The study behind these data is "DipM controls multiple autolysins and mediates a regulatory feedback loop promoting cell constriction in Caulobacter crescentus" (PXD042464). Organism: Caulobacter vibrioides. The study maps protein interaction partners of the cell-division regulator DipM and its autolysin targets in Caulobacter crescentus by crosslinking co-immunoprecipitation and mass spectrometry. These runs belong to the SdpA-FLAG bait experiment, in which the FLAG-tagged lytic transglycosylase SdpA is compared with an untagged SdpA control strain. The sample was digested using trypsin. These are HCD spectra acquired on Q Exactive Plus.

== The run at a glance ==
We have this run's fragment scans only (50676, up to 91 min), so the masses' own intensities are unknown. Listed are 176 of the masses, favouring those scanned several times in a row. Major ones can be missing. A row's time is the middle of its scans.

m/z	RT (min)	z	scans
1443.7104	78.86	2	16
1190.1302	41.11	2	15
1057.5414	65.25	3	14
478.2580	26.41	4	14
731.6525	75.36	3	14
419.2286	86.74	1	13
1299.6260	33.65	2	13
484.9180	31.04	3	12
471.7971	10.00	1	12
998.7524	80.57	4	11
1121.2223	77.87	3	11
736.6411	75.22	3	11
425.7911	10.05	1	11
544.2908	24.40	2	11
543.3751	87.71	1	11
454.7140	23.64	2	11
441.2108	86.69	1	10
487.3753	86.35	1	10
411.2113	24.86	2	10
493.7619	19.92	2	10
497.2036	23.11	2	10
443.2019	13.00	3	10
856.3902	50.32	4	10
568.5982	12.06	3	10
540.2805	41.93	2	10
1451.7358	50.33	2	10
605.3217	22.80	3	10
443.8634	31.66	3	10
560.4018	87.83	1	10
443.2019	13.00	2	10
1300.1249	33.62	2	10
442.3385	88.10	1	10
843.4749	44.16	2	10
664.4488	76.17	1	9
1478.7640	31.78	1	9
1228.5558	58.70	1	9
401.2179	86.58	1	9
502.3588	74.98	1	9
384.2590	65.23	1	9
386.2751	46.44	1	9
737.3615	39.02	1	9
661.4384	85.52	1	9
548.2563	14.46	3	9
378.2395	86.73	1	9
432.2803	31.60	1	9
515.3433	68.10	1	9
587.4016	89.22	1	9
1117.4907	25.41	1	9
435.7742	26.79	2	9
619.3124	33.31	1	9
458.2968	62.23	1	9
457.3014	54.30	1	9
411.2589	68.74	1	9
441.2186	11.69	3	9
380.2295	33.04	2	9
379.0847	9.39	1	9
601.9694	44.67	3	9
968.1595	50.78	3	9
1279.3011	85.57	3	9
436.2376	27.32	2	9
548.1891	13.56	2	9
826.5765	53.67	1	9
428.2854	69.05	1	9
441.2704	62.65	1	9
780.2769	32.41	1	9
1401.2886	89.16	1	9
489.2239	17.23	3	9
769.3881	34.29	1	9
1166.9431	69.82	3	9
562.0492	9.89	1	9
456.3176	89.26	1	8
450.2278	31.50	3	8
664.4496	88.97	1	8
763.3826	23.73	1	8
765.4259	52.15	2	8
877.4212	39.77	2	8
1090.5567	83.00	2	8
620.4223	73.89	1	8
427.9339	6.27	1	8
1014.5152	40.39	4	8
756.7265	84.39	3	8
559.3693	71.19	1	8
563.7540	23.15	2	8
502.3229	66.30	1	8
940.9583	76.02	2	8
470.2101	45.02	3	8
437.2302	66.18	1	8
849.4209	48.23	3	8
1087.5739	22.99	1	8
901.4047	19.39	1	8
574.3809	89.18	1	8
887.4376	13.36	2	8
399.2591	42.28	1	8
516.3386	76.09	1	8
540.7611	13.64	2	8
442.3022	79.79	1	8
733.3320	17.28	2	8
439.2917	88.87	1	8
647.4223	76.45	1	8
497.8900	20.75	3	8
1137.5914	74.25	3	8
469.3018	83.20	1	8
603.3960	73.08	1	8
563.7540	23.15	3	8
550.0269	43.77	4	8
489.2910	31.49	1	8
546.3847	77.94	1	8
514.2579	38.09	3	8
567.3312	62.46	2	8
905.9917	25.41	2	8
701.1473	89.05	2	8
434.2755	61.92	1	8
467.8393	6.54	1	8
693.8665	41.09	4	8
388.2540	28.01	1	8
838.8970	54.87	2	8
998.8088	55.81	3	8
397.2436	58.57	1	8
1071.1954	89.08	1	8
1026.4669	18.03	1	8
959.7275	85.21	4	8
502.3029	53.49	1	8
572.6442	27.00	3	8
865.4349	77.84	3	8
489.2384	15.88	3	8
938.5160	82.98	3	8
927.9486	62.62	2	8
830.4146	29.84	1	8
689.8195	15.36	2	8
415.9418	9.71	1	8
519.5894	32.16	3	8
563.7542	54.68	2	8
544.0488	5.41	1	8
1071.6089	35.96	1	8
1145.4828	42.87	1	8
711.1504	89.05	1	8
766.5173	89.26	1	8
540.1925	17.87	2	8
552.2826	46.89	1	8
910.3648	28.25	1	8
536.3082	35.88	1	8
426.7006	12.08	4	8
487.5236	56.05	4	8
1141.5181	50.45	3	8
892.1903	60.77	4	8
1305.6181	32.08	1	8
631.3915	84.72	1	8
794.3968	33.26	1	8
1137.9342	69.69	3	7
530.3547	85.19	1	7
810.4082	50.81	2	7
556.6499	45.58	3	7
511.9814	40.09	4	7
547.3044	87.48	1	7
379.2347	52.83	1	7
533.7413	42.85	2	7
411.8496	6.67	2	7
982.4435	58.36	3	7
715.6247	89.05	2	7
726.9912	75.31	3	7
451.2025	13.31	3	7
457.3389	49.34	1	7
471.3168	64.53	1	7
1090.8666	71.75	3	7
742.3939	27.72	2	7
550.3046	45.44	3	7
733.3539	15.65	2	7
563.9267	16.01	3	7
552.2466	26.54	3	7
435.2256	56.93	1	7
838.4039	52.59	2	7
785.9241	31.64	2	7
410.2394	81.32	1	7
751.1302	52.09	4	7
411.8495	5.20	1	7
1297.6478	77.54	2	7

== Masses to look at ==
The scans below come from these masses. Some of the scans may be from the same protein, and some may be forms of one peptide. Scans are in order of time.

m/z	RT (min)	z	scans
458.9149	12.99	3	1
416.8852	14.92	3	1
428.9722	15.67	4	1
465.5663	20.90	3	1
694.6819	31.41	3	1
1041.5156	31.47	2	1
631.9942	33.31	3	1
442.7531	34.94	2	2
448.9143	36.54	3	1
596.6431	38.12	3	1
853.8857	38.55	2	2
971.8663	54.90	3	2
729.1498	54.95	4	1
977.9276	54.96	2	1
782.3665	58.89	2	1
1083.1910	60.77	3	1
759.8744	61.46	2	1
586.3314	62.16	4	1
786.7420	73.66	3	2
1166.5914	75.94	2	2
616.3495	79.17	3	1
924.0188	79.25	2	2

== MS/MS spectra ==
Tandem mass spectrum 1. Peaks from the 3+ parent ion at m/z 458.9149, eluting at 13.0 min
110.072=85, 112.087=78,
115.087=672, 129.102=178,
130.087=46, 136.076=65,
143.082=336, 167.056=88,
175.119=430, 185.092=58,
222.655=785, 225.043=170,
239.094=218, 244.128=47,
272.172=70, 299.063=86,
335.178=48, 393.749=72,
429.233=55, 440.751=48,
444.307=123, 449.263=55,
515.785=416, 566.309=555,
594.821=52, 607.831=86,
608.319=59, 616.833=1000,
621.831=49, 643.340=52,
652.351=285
Fragment annotation: [(112.09, "immonium R-NH3"), (115.09, "a2+"), (143.08, "b2+"), (175.12, "y1+"), (222.66, "y3++"), (244.13, "b3+"), (393.75, "y6++"), (444.31, "y3+"), (449.26, "y7-H2O++"), (515.79, "y8++"), (566.31, "y9++"), (607.83, "y10-H2O++"), (608.32, "y10-NH3++"), (616.83, "y10++"), (643.34, "y11-H2O++"), (652.35, "y11++")]
Hits:
1. AATTDEVKDLRR, 0.99
Protein: Transposase (CCNA_00661, A0A0H3C6B3)

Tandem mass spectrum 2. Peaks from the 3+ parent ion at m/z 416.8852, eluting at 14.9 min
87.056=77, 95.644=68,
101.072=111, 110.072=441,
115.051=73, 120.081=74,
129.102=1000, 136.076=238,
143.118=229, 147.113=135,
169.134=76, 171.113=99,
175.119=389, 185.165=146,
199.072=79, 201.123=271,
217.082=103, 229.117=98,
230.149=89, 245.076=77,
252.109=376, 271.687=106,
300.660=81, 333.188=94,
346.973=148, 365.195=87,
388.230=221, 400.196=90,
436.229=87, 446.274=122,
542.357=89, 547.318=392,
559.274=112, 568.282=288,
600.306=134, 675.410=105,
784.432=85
Fragment annotation: [(175.12, "y1+"), (201.12, "a2+"), (229.12, "b2+"), (333.19, "y3+"), (446.27, "y4+"), (547.32, "y5+"), (559.27, "y10-H2O++"), (568.28, "y10++"), (675.41, "y6+")]
Hits:
1. LDEDTKTLTGR, 0.99
Protein: Membrane alanine aminopeptidase (CCNA_01202, A0A0H3C5Y0)

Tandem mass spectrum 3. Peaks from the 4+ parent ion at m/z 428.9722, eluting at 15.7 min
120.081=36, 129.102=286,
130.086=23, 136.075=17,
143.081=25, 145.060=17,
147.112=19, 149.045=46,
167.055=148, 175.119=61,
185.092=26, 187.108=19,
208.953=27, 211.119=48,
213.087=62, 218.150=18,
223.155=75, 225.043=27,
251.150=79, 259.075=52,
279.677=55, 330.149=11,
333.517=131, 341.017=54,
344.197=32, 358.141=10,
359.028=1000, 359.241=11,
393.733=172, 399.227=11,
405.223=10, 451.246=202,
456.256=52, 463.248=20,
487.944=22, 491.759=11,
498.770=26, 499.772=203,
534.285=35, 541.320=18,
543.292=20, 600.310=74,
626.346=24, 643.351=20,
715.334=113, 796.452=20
Fragment annotation: [(175.12, "y1+"), (211.12, "b2-NH3+"), (279.68, "y5++"), (333.52, "y9+++"), (344.20, "y6++"), (393.73, "y7++"), (451.25, "y8++"), (456.26, "b4+"), (499.77, "y9++"), (541.32, "y5-NH3+"), (543.29, "b5+"), (600.31, "b6+"), (715.33, "b7+")]
Hits:
1. ARLDSGDPDVEAGVRR, 0.99
Protein: Membrane alanine aminopeptidase (CCNA_01202, A0A0H3C5Y0)

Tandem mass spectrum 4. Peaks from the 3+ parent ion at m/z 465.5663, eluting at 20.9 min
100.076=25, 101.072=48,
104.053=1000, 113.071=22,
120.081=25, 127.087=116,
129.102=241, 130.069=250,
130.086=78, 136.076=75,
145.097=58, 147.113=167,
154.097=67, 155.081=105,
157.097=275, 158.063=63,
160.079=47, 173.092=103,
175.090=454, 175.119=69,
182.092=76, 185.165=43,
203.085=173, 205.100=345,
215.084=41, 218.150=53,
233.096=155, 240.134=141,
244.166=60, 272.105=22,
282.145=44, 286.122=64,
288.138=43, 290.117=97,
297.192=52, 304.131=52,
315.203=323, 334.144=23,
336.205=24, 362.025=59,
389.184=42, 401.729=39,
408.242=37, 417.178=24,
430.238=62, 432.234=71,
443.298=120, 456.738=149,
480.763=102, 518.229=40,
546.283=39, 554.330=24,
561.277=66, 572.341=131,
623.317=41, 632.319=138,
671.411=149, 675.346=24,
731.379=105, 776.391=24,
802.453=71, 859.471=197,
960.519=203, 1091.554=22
Fragment annotation: [(104.05, "immonium M"), (129.10, "y1-H2O+"), (130.09, "y1-NH3+"), (145.10, "int(AT-CO)"), (147.11, "y1+"), (155.08, "int(AT-H2O)"), (173.09, "int(AT)"), (175.09, "a2+"), (203.09, "b2+"), (205.10, "int(TM-CO)"), (215.08, "int(TM-H2O)"), (218.15, "y2+"), (233.10, "int(TM)"), (272.11, "int(MTG-H2O)"), (286.12, "b3-H2O+"), (288.14, "int(GMV)"), (290.12, "int(MTG)"), (297.19, "y3-H2O+"), (304.13, "b3+"), (315.20, "y3+"), (334.14, "int(TMT)"), (336.21, "y6++"), (389.18, "int(TGMV)"), (401.73, "y7++"), (417.18, "int(GMVE)"), (430.24, "y8++"), (443.30, "y4+"), (480.76, "y9++"), (546.28, "y10++"), (554.33, "y5-H2O+"), (572.34, "y5+"), (623.32, "y12-H2O++"), (632.32, "y12++"), (671.41, "y6+"), (802.45, "y7+"), (859.47, "y8+"), (960.52, "y9+"), (1091.55, "y10+")]
Hits:
1. MATMTGMVEKPAK, 0.99
Protein: UTP--glucose-1-phosphate uridylyltransferase (CCNA_03752, A0A0H3CCD6)

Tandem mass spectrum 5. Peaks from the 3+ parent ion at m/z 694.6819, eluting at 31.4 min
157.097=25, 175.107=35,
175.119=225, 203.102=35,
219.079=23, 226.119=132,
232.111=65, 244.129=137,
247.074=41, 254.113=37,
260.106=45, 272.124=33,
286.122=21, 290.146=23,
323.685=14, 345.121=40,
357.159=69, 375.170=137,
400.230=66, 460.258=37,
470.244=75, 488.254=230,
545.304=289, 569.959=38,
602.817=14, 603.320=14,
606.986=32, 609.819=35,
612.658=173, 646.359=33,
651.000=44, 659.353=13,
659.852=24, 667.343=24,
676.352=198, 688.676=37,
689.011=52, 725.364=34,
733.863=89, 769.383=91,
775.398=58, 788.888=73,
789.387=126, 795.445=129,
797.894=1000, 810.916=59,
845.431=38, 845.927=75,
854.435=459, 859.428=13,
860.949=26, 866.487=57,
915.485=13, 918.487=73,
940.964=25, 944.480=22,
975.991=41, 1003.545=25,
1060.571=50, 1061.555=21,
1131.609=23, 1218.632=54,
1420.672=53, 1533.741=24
Fragment annotation: [(175.11, "a2+"), (175.12, "y1+"), (203.10, "b2+"), (345.12, "b3-H2O+"), (400.23, "y3+"), (609.82, "y12++"), (659.35, "y13++"), (688.68, "precursor-H2O+++"), (689.01, "precursor-H2O+++ isotope"), (775.40, "y15++"), (795.45, "y7+"), (810.92, "y16++"), (866.49, "y8+"), (1003.55, "y9+"), (1060.57, "y10+"), (1131.61, "y11+"), (1218.63, "y12+")]
Hits:
1. TTC[Carbamidomethyl]VATMVSAGHAPNALPQR, 0.99
Protein: N-acyl-L-amino acid amidohydrolase (CCNA_03347, A0A0H3CEN1)

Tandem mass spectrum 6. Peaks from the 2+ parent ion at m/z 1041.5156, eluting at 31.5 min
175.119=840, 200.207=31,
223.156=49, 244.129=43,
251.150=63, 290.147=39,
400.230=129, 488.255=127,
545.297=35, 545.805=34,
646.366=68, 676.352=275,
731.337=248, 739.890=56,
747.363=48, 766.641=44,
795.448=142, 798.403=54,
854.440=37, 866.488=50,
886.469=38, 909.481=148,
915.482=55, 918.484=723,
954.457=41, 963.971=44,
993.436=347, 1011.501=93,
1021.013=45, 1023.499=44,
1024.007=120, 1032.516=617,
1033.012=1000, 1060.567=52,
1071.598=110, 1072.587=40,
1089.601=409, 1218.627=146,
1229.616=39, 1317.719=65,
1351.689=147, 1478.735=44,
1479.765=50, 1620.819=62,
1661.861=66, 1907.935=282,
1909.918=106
The same neutral mass as scan 5, at another charge and at about the same time. Recurring here: that scan's y1+, y3+, y7+, y8+, y10+ and y12+.
Fragment annotation: [(175.12, "y1+"), (400.23, "y3+"), (795.45, "y7+"), (866.49, "y8+"), (954.46, "b19++"), (1032.52, "precursor-H2O++"), (1033.01, "precursor-NH3++"), (1060.57, "y10+"), (1218.63, "y12+"), (1317.72, "y13+"), (1620.82, "y16+"), (1907.94, "b19+")]
Hits:
1. TTC[Carbamidomethyl]VATMVSAGHAPNALPQR, 0.90
Protein: N-acyl-L-amino acid amidohydrolase (CCNA_03347, A0A0H3CEN1)

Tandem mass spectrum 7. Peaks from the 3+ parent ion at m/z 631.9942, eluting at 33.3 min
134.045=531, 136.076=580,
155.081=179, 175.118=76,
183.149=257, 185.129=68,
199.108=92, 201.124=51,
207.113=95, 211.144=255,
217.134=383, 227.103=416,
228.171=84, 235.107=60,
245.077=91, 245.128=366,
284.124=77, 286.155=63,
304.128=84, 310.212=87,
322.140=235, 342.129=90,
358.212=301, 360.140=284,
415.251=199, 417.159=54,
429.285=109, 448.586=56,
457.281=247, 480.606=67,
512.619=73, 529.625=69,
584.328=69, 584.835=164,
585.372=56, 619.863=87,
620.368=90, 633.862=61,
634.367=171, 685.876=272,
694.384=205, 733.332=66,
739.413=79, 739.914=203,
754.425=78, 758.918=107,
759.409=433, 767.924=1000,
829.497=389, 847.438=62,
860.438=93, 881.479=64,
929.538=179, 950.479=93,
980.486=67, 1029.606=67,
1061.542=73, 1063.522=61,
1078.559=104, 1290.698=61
Fragment annotation: [(134.05, "y1+"), (155.08, "int(GP)"), (183.15, "int(PI-CO)"), (199.11, "int(PE-CO)"), (211.14, "int(PI)"), (217.13, "a2+"), (227.10, "int(PE)"), (228.17, "int(VK)"), (245.08, "y2-H2O+"), (245.13, "b2+"), (284.12, "int(GPE)"), (310.21, "int(PIV)"), (342.13, "y3-H2O+"), (358.21, "b3+"), (360.14, "y3+"), (417.16, "y4+"), (429.29, "a4+"), (457.28, "b4+"), (584.33, "b10++"), (585.37, "b5+"), (633.86, "b11++"), (739.41, "b13++"), (758.92, "b14-H2O++"), (759.41, "b14-NH3++"), (767.92, "b14++"), (980.49, "y9+")]
Hits:
1. FPIVKEEAPRVPNGPED, 0.99
Protein: Uncharacterized protein (CCNA_01660, A0A0H3C752)

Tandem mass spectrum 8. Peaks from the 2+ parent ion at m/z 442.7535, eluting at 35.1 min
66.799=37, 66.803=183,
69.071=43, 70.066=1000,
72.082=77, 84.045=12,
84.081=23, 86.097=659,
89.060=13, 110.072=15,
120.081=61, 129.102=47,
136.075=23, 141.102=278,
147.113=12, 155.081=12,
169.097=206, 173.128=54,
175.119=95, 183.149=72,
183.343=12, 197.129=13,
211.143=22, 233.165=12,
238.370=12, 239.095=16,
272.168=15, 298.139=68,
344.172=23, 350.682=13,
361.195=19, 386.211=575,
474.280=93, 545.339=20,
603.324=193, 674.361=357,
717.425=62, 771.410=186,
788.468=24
Fragment annotation: [(70.07, "immonium P"), (84.05, "immonium E-H2O"), (86.10, "immonium L/I"), (141.10, "int(PA-CO)"), (169.10, "int(PA)"), (175.12, "y1+"), (183.15, "a2+"), (211.14, "b2+"), (298.14, "int(PAE)"), (344.17, "y2-NH3+"), (361.20, "y2+"), (386.21, "y6++"), (474.28, "y3+"), (603.32, "y4+"), (674.36, "y5+"), (771.41, "y6+")]
Hits:
1. IPAEIWR, 0.99
Protein: Membrane alanine aminopeptidase (CCNA_01202, A0A0H3C5Y0)

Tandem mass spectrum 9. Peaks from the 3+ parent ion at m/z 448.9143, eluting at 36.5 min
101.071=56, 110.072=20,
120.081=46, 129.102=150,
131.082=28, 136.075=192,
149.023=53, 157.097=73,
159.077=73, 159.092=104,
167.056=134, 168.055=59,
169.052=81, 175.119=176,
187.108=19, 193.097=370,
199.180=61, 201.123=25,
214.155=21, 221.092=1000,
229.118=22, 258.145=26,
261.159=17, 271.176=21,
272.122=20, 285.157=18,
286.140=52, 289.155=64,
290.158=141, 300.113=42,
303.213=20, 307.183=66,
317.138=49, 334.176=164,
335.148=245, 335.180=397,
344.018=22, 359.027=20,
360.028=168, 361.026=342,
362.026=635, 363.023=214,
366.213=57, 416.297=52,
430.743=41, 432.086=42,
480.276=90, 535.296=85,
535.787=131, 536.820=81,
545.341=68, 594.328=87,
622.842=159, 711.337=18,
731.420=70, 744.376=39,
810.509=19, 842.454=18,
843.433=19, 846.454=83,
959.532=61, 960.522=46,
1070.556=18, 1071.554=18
Fragment annotation: [(101.07, "immonium Q"), (131.08, "a2+"), (159.08, "b2+"), (159.09, "immonium W"), (175.12, "y1+"), (258.15, "b3+"), (303.21, "y2+"), (366.21, "y5++"), (416.30, "y3+"), (535.30, "y8-H2O++"), (535.79, "y8-NH3++"), (545.34, "y4+"), (731.42, "y5+"), (846.45, "y6+"), (959.53, "y7+"), (1070.56, "y8-NH3+"), (1071.55, "y8-NH3+ isotope")]
Hits:
1. TGVQLDWEIKR, 0.99
Protein: UDP-N-acetylenolpyruvoylglucosamine reductase (murB, B8H085)

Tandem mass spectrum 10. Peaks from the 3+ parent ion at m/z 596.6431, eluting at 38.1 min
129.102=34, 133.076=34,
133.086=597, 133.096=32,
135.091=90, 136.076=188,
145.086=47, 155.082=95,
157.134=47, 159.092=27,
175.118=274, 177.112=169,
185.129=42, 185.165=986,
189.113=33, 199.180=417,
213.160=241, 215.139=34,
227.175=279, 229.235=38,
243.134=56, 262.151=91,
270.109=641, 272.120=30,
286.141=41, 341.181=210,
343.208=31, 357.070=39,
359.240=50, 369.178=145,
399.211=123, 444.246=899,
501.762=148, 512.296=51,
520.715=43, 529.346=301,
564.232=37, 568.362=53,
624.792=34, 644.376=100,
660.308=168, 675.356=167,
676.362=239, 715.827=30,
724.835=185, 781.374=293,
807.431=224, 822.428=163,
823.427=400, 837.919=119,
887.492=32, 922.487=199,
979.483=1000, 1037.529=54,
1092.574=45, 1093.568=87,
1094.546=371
Fragment annotation: [(136.08, "immonium Y"), (175.12, "y1+"), (199.18, "a2+"), (227.18, "b2+"), (343.21, "y3+"), (444.25, "y7++"), (501.76, "y8++"), (624.79, "y10++"), (660.31, "y11++"), (715.83, "y12-H2O++"), (724.84, "y12++"), (781.37, "y13++"), (837.92, "y14++"), (887.49, "y7+")]
Hits:
1. ILLEAMDDPYQRPAR, 0.99
Protein: Uncharacterized protein (CCNA_01660, A0A0H3C752)

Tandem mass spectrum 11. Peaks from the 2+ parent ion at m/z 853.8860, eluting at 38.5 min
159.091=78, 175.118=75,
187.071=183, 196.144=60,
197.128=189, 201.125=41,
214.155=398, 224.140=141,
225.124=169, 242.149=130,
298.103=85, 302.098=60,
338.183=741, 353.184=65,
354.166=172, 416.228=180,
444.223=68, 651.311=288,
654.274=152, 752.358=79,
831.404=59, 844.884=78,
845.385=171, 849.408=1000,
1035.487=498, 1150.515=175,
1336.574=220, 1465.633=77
Fragment annotation: [(159.09, "immonium W"), (175.12, "y1+"), (187.07, "int(EG)"), (214.16, "a2+"), (224.14, "b2-H2O+"), (225.12, "b2-NH3+"), (242.15, "b2+"), (302.10, "int(GED)"), (338.18, "y2+"), (353.18, "b3-H2O+"), (354.17, "b3-NH3+"), (651.31, "y5+"), (654.27, "b6-H2O+"), (752.36, "y6+"), (831.40, "y7-H2O+"), (844.88, "precursor-H2O++"), (845.39, "precursor-NH3++"), (849.41, "y7+"), (1035.49, "y8+"), (1150.52, "y9+"), (1336.57, "y11+"), (1465.63, "y12+")]
Hits:
1. QLEGEDWPTPTDYR, 0.99
Protein: Membrane alanine aminopeptidase (CCNA_01202, A0A0H3C5Y0)

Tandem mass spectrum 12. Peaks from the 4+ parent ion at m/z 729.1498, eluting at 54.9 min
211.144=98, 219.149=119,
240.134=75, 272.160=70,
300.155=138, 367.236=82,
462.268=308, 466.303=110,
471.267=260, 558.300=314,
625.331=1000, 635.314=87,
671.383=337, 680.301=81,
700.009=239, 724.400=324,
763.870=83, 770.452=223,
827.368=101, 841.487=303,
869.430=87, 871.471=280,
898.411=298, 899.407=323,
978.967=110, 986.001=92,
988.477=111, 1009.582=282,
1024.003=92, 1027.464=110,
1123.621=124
Fragment annotation: [(240.13, "int(PAA)"), (367.24, "b4-H2O+"), (466.30, "b5-H2O+"), (471.27, "y4+"), (558.30, "y5+"), (635.31, "int(PSDHVV)"), (671.38, "y6+"), (770.45, "y7+"), (841.49, "y8+"), (1009.58, "y10+"), (1123.62, "y11+")]
Hits:
1. VALTVPSDHVVSSTGVLQNPAAVLSPAQR, 0.90
Protein: Membrane alanine aminopeptidase (CCNA_01202, A0A0H3C5Y0)

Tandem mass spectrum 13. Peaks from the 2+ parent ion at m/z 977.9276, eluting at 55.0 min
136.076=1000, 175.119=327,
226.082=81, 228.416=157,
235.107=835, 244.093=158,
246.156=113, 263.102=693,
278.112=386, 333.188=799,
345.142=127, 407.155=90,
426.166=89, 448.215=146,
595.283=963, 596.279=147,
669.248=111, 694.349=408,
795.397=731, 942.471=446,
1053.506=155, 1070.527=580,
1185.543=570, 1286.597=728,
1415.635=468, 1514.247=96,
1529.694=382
Fragment annotation: [(136.08, "immonium Y"), (175.12, "y1+"), (226.08, "int(NE-H2O)"), (235.11, "a2+"), (244.09, "int(NE)"), (246.16, "y2+"), (263.10, "b2+"), (278.11, "int(YN)"), (333.19, "y3+"), (345.14, "int(NET)"), (407.16, "int(YNE)"), (426.17, "b3+"), (448.22, "y4+"), (595.28, "y5+"), (669.25, "b5+"), (694.35, "y6+"), (795.40, "y7+"), (942.47, "y8+"), (1053.51, "y9-NH3+"), (1070.53, "y9+"), (1185.54, "y10+"), (1286.60, "y11+"), (1415.64, "y12+"), (1529.69, "y13+")]
Hits:
1. DFYNETDQFTVFDSAR, 0.99
Protein: Membrane alanine aminopeptidase (CCNA_01202, A0A0H3C5Y0)

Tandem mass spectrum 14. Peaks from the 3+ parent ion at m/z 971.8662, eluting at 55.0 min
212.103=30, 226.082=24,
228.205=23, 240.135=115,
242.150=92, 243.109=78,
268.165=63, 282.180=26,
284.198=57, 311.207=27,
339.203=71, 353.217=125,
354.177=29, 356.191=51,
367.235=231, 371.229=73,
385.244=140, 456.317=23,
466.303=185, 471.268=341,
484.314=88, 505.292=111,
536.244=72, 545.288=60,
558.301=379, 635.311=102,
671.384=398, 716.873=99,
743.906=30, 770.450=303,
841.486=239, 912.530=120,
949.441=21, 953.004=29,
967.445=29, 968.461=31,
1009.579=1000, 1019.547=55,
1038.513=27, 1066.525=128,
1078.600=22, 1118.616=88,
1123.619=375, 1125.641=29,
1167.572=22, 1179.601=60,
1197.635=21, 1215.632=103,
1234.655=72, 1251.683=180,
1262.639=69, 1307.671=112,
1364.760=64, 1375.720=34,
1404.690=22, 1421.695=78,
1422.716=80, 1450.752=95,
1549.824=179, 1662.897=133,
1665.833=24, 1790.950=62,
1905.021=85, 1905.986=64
The same neutral mass as scan 12, at another charge and at about the same time. Shared peaks include scan 12's y4+, y5+, y6+, y7+, y8+, y10+ and y11+.
Fragment annotation: [(212.10, "int(NP)"), (240.14, "int(PAA)"), (242.15, "int(LQ)"), (243.11, "int(QN)"), (284.20, "b3+"), (339.20, "int(PAAV)"), (354.18, "int(NPAA)"), (356.19, "int(LQN)"), (367.24, "b4-H2O+"), (371.23, "int(TGVL)"), (385.24, "b4+"), (456.32, "a5+"), (466.30, "b5-H2O+"), (471.27, "y4+"), (484.31, "b5+"), (505.29, "y10++"), (536.24, "int(PSDHV)"), (558.30, "y5+"), (635.31, "int(PSDHVV)"), (671.38, "y6+"), (716.87, "b15-H2O++"), (770.45, "y7+"), (841.49, "y8+"), (912.53, "y9+"), (953.00, "b19++"), (1009.58, "y10+"), (1019.55, "b10+"), (1118.62, "b11+"), (1123.62, "y11+"), (1215.63, "y24++"), (1234.66, "y12-NH3+"), (1251.68, "y12+"), (1364.76, "y13+"), (1375.72, "b14-H2O+"), (1450.75, "b15+"), (1549.82, "b16+"), (1662.90, "b17+"), (1790.95, "b18+"), (1905.02, "b19+")]
Hits:
1. VALTVPSDHVVSSTGVLQNPAAVLSPAQR, 0.99
Protein: Membrane alanine aminopeptidase (CCNA_01202, A0A0H3C5Y0)

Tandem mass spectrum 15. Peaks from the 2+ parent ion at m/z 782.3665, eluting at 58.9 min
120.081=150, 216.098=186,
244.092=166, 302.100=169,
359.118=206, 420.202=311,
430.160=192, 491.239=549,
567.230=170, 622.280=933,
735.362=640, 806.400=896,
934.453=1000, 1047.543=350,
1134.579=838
Fragment annotation: [(216.10, "int(GAS)"), (244.09, "int(DAG)"), (302.10, "b3+"), (359.12, "b4+"), (420.20, "y4+"), (430.16, "b5+"), (491.24, "y5+"), (622.28, "y6+"), (735.36, "y7+"), (806.40, "y8+"), (934.45, "y9+"), (1047.54, "y10+"), (1134.58, "y11+")]
Hits:
1. DDAGASLQAIMAGMGR, 0.99
Protein: Gamma-glutamyl phosphate reductase (proA, A0A0H3CF85)

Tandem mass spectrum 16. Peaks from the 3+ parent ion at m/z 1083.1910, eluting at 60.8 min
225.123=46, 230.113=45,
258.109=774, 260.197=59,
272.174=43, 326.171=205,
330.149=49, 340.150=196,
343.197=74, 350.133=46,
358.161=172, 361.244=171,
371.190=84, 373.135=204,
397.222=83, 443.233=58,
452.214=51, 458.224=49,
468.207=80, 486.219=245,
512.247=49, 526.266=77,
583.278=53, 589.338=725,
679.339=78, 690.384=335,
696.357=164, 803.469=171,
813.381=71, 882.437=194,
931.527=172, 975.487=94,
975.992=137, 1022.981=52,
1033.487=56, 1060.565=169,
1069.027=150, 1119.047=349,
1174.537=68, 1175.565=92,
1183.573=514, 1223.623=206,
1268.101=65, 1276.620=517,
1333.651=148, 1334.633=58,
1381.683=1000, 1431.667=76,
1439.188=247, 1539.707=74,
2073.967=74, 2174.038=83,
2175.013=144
Fragment annotation: [(230.11, "a3+"), (258.11, "b3+"), (260.20, "y2+"), (326.17, "int(LDP)"), (330.15, "int(TPM)"), (340.15, "int(ELD-H2O)"), (343.20, "a4+"), (350.13, "int(YEG)"), (358.16, "int(ELD)"), (361.24, "y3+"), (371.19, "b4+"), (373.14, "int(ADAD)"), (397.22, "int(PLW)"), (443.23, "int(ITPM)"), (458.22, "a5+"), (468.21, "b5-H2O+"), (486.22, "b5+"), (512.25, "int(DPLW)"), (526.27, "int(PLWE)"), (583.28, "b6+"), (589.34, "y5+"), (690.38, "y6+"), (696.36, "b7+"), (803.47, "y7+"), (882.44, "b8+"), (931.53, "y9+"), (975.49, "y18++"), (975.99, "y18++ isotope"), (1060.57, "y10+"), (1119.05, "y21++"), (1183.57, "b11+"), (1223.62, "y11+"), (1268.10, "y23-NH3++"), (1276.62, "y23++"), (1381.68, "y25++"), (1439.19, "y26++")]
Hits:
1. GAELDPLWETADADRGNNVYEGAITPMTLK, 0.99
Protein: Membrane alanine aminopeptidase (CCNA_01202, A0A0H3C5Y0)

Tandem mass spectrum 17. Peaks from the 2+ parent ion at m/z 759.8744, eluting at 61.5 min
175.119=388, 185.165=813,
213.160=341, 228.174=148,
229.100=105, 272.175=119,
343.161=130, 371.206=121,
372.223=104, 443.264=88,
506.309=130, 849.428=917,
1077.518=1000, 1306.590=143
Fragment annotation: [(175.12, "y1+"), (185.17, "a2+"), (213.16, "b2+"), (229.10, "int(PM)"), (343.16, "int(LGGD)"), (506.31, "y4+"), (849.43, "y7+"), (1077.52, "y9+"), (1306.59, "y12+")]
Hits:
1. VLGGDPMPMDAIFR, 0.90
Protein: Beta-lactamase family protein (CCNA_01638, A0A0H3C8K6)

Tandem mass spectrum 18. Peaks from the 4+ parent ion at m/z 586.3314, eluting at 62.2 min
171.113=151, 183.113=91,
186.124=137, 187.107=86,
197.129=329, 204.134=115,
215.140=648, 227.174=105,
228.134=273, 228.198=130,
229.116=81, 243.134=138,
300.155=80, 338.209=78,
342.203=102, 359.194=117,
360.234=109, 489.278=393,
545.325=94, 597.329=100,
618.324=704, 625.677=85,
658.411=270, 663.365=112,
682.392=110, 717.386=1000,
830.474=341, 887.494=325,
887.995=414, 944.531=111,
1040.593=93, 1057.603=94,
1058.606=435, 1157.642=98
Fragment annotation: [(215.14, "a2+"), (227.17, "int(LL)"), (228.13, "int(LN)"), (229.12, "int(VE)"), (243.13, "b2+"), (338.21, "b3-H2O+"), (342.20, "int(IVE)"), (359.19, "y6++"), (360.23, "y3+"), (489.28, "y4+"), (597.33, "y10++"), (618.32, "y5+"), (717.39, "y6+"), (830.47, "y7+"), (887.49, "y15++"), (888.00, "y15++ isotope")]
Hits:
1. ELLNVVDRPILSYIVEEGRK, 0.90
Protein: UTP--glucose-1-phosphate uridylyltransferase (CCNA_03752, A0A0H3CCD6)
Another precursor seems to contribute: LGETLLEVLKG [z=2] - b2+ 171.11, y2+ 204.13, b3+ 300.16, y5+ 545.33, y6+ 658.41, y10+ 1058.61

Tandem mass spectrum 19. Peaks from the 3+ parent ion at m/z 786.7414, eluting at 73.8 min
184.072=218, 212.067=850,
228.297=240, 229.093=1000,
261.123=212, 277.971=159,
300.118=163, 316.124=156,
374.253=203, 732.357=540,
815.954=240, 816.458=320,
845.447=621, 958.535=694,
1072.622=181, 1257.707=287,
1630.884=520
Fragment annotation: [(212.07, "b2-NH3+"), (229.09, "b2+"), (261.12, "int(PY)"), (300.12, "int(SPD)"), (316.12, "b3+"), (374.25, "y3+"), (732.36, "y6+"), (815.95, "y13++"), (816.46, "y13++ isotope"), (845.45, "y7+"), (958.54, "y8+"), (1257.71, "y10+"), (1630.88, "y13+")]
Hits:
1. NNSPDSLPYLWLLLDQDAKR, 0.90
Protein: Membrane alanine aminopeptidase (CCNA_01202, A0A0H3C5Y0)

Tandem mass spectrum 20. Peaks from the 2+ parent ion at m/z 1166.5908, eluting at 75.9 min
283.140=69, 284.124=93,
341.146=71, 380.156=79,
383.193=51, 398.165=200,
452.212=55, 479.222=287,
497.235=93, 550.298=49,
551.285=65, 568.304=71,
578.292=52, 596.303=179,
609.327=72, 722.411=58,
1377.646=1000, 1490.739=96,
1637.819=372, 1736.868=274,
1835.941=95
Fragment annotation: [(283.14, "int(GGPA)"), (284.12, "int(PAD)"), (341.15, "int(GPAD)"), (383.19, "int(PADV)"), (479.22, "b6-H2O+"), (497.24, "b6+"), (578.29, "b7-H2O+"), (596.30, "b7+"), (609.33, "y5+"), (722.41, "y6+"), (1377.65, "y12+"), (1490.74, "y13+"), (1637.82, "y14+"), (1736.87, "y15+"), (1835.94, "y16+")]
Hits:
1. VGGPADVVFLPADEQDLSDFLK, 0.90
Protein: UDP-N-acetylenolpyruvoylglucosamine reductase (murB, B8H085)

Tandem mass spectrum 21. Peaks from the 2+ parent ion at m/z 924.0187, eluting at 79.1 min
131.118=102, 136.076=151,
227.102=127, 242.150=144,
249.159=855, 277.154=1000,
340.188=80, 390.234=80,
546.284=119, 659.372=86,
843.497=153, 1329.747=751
Fragment annotation: [(136.08, "immonium Y"), (227.10, "int(PE)"), (242.15, "int(LQ)"), (249.16, "a2+"), (277.15, "b2+"), (340.19, "int(PEI)"), (390.23, "b3+"), (546.28, "y5+"), (659.37, "y6+"), (843.50, "y8+"), (1329.75, "y12+")]
Hits:
1. YILQPEIFALLAAQEK, 0.90
Protein: UTP--glucose-1-phosphate uridylyltransferase (CCNA_03752, A0A0H3CCD6)

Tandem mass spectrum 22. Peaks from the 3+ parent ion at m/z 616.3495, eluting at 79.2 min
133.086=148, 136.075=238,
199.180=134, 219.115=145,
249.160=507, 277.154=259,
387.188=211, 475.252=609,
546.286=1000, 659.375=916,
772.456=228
The same neutral mass as scan 21, at another charge and at about the same time. The peaks in common include that scan's b2+, y5+ and y6+.
Fragment annotation: [(136.08, "immonium Y"), (219.12, "int(FA)"), (249.16, "a2+"), (277.15, "b2+"), (387.19, "y3-NH3+"), (475.25, "y4+"), (546.29, "y5+"), (659.38, "y6+"), (772.46, "y7+")]
Hits:
1. YILQPEIFALLAAQEK, 0.90
Protein: UTP--glucose-1-phosphate uridylyltransferase (CCNA_03752, A0A0H3CCD6)

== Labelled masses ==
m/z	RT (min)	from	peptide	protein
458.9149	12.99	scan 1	AATTDEVKDLRR	Transposase (A0A0H3C6B3)
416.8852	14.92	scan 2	LDEDTKTLTGR	Membrane alanine aminopeptidase (A0A0H3C5Y0)
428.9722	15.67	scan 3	ARLDSGDPDVEAGVRR	Membrane alanine aminopeptidase (A0A0H3C5Y0)
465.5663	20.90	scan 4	MATMTGMVEKPAK	UTP--glucose-1-phosphate uridylyltransferase (A0A0H3CCD6)
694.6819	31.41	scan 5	TTC[Carbamidomethyl]VATMVSAGHAPNALPQR	N-acyl-L-amino acid amidohydrolase (A0A0H3CEN1)
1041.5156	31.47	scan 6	TTC[Carbamidomethyl]VATMVSAGHAPNALPQR	N-acyl-L-amino acid amidohydrolase (A0A0H3CEN1)
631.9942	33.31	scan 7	FPIVKEEAPRVPNGPED	Uncharacterized protein (A0A0H3C752)
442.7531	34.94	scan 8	IPAEIWR	Membrane alanine aminopeptidase (A0A0H3C5Y0)
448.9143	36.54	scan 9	TGVQLDWEIKR	murB
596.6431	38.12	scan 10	ILLEAMDDPYQRPAR	Uncharacterized protein (A0A0H3C752)
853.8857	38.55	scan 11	QLEGEDWPTPTDYR	Membrane alanine aminopeptidase (A0A0H3C5Y0)
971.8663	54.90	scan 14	VALTVPSDHVVSSTGVLQNPAAVLSPAQR	Membrane alanine aminopeptidase (A0A0H3C5Y0)
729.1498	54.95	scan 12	VALTVPSDHVVSSTGVLQNPAAVLSPAQR	Membrane alanine aminopeptidase (A0A0H3C5Y0)
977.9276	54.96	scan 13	DFYNETDQFTVFDSAR	Membrane alanine aminopeptidase (A0A0H3C5Y0)
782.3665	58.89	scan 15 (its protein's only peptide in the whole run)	DDAGASLQAIMAGMGR	proA (rests on one peptide)
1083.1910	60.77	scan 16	GAELDPLWETADADRGNNVYEGAITPMTLK	Membrane alanine aminopeptidase (A0A0H3C5Y0)
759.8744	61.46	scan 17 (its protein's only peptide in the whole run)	VLGGDPMPMDAIFR	Beta-lactamase family protein (A0A0H3C8K6) (rests on one peptide)
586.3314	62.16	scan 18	ELLNVVDRPILSYIVEEGRK	UTP--glucose-1-phosphate uridylyltransferase (A0A0H3CCD6)
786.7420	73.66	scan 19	NNSPDSLPYLWLLLDQDAKR	Membrane alanine aminopeptidase (A0A0H3C5Y0)
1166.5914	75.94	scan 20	VGGPADVVFLPADEQDLSDFLK	murB
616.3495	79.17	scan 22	YILQPEIFALLAAQEK	UTP--glucose-1-phosphate uridylyltransferase (A0A0H3CCD6)
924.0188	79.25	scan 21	YILQPEIFALLAAQEK	UTP--glucose-1-phosphate uridylyltransferase (A0A0H3CCD6)

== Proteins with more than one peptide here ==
- Scans 2, 3, 8, 11, 12, 13, 14, 16 and 19: 8 peptides of Membrane alanine aminopeptidase (CCNA_01202, A0A0H3C5Y0). These scans cover residues 43-56, 79-89, 96-115, 259-287, 602-617, 646-661, 716-722 and 740-769 of its 807 residues.
- Scans 4, 18, 21 and 22: 3 peptides of UTP--glucose-1-phosphate uridylyltransferase (CCNA_03752, A0A0H3CCD6). These scans cover residues 35-54, 191-203 and 216-231 of its 298 residues.
- Scans 7 and 10: 2 peptides of Uncharacterized protein (CCNA_01660, A0A0H3C752). These scans cover residues 67-81 and 214-230 of its 230 residues.
- Scans 9 and 20: 2 peptides of UDP-N-acetylenolpyruvoylglucosamine reductase (murB, B8H085). These scans cover residues 28-49 and 286-296 of its 301 residues.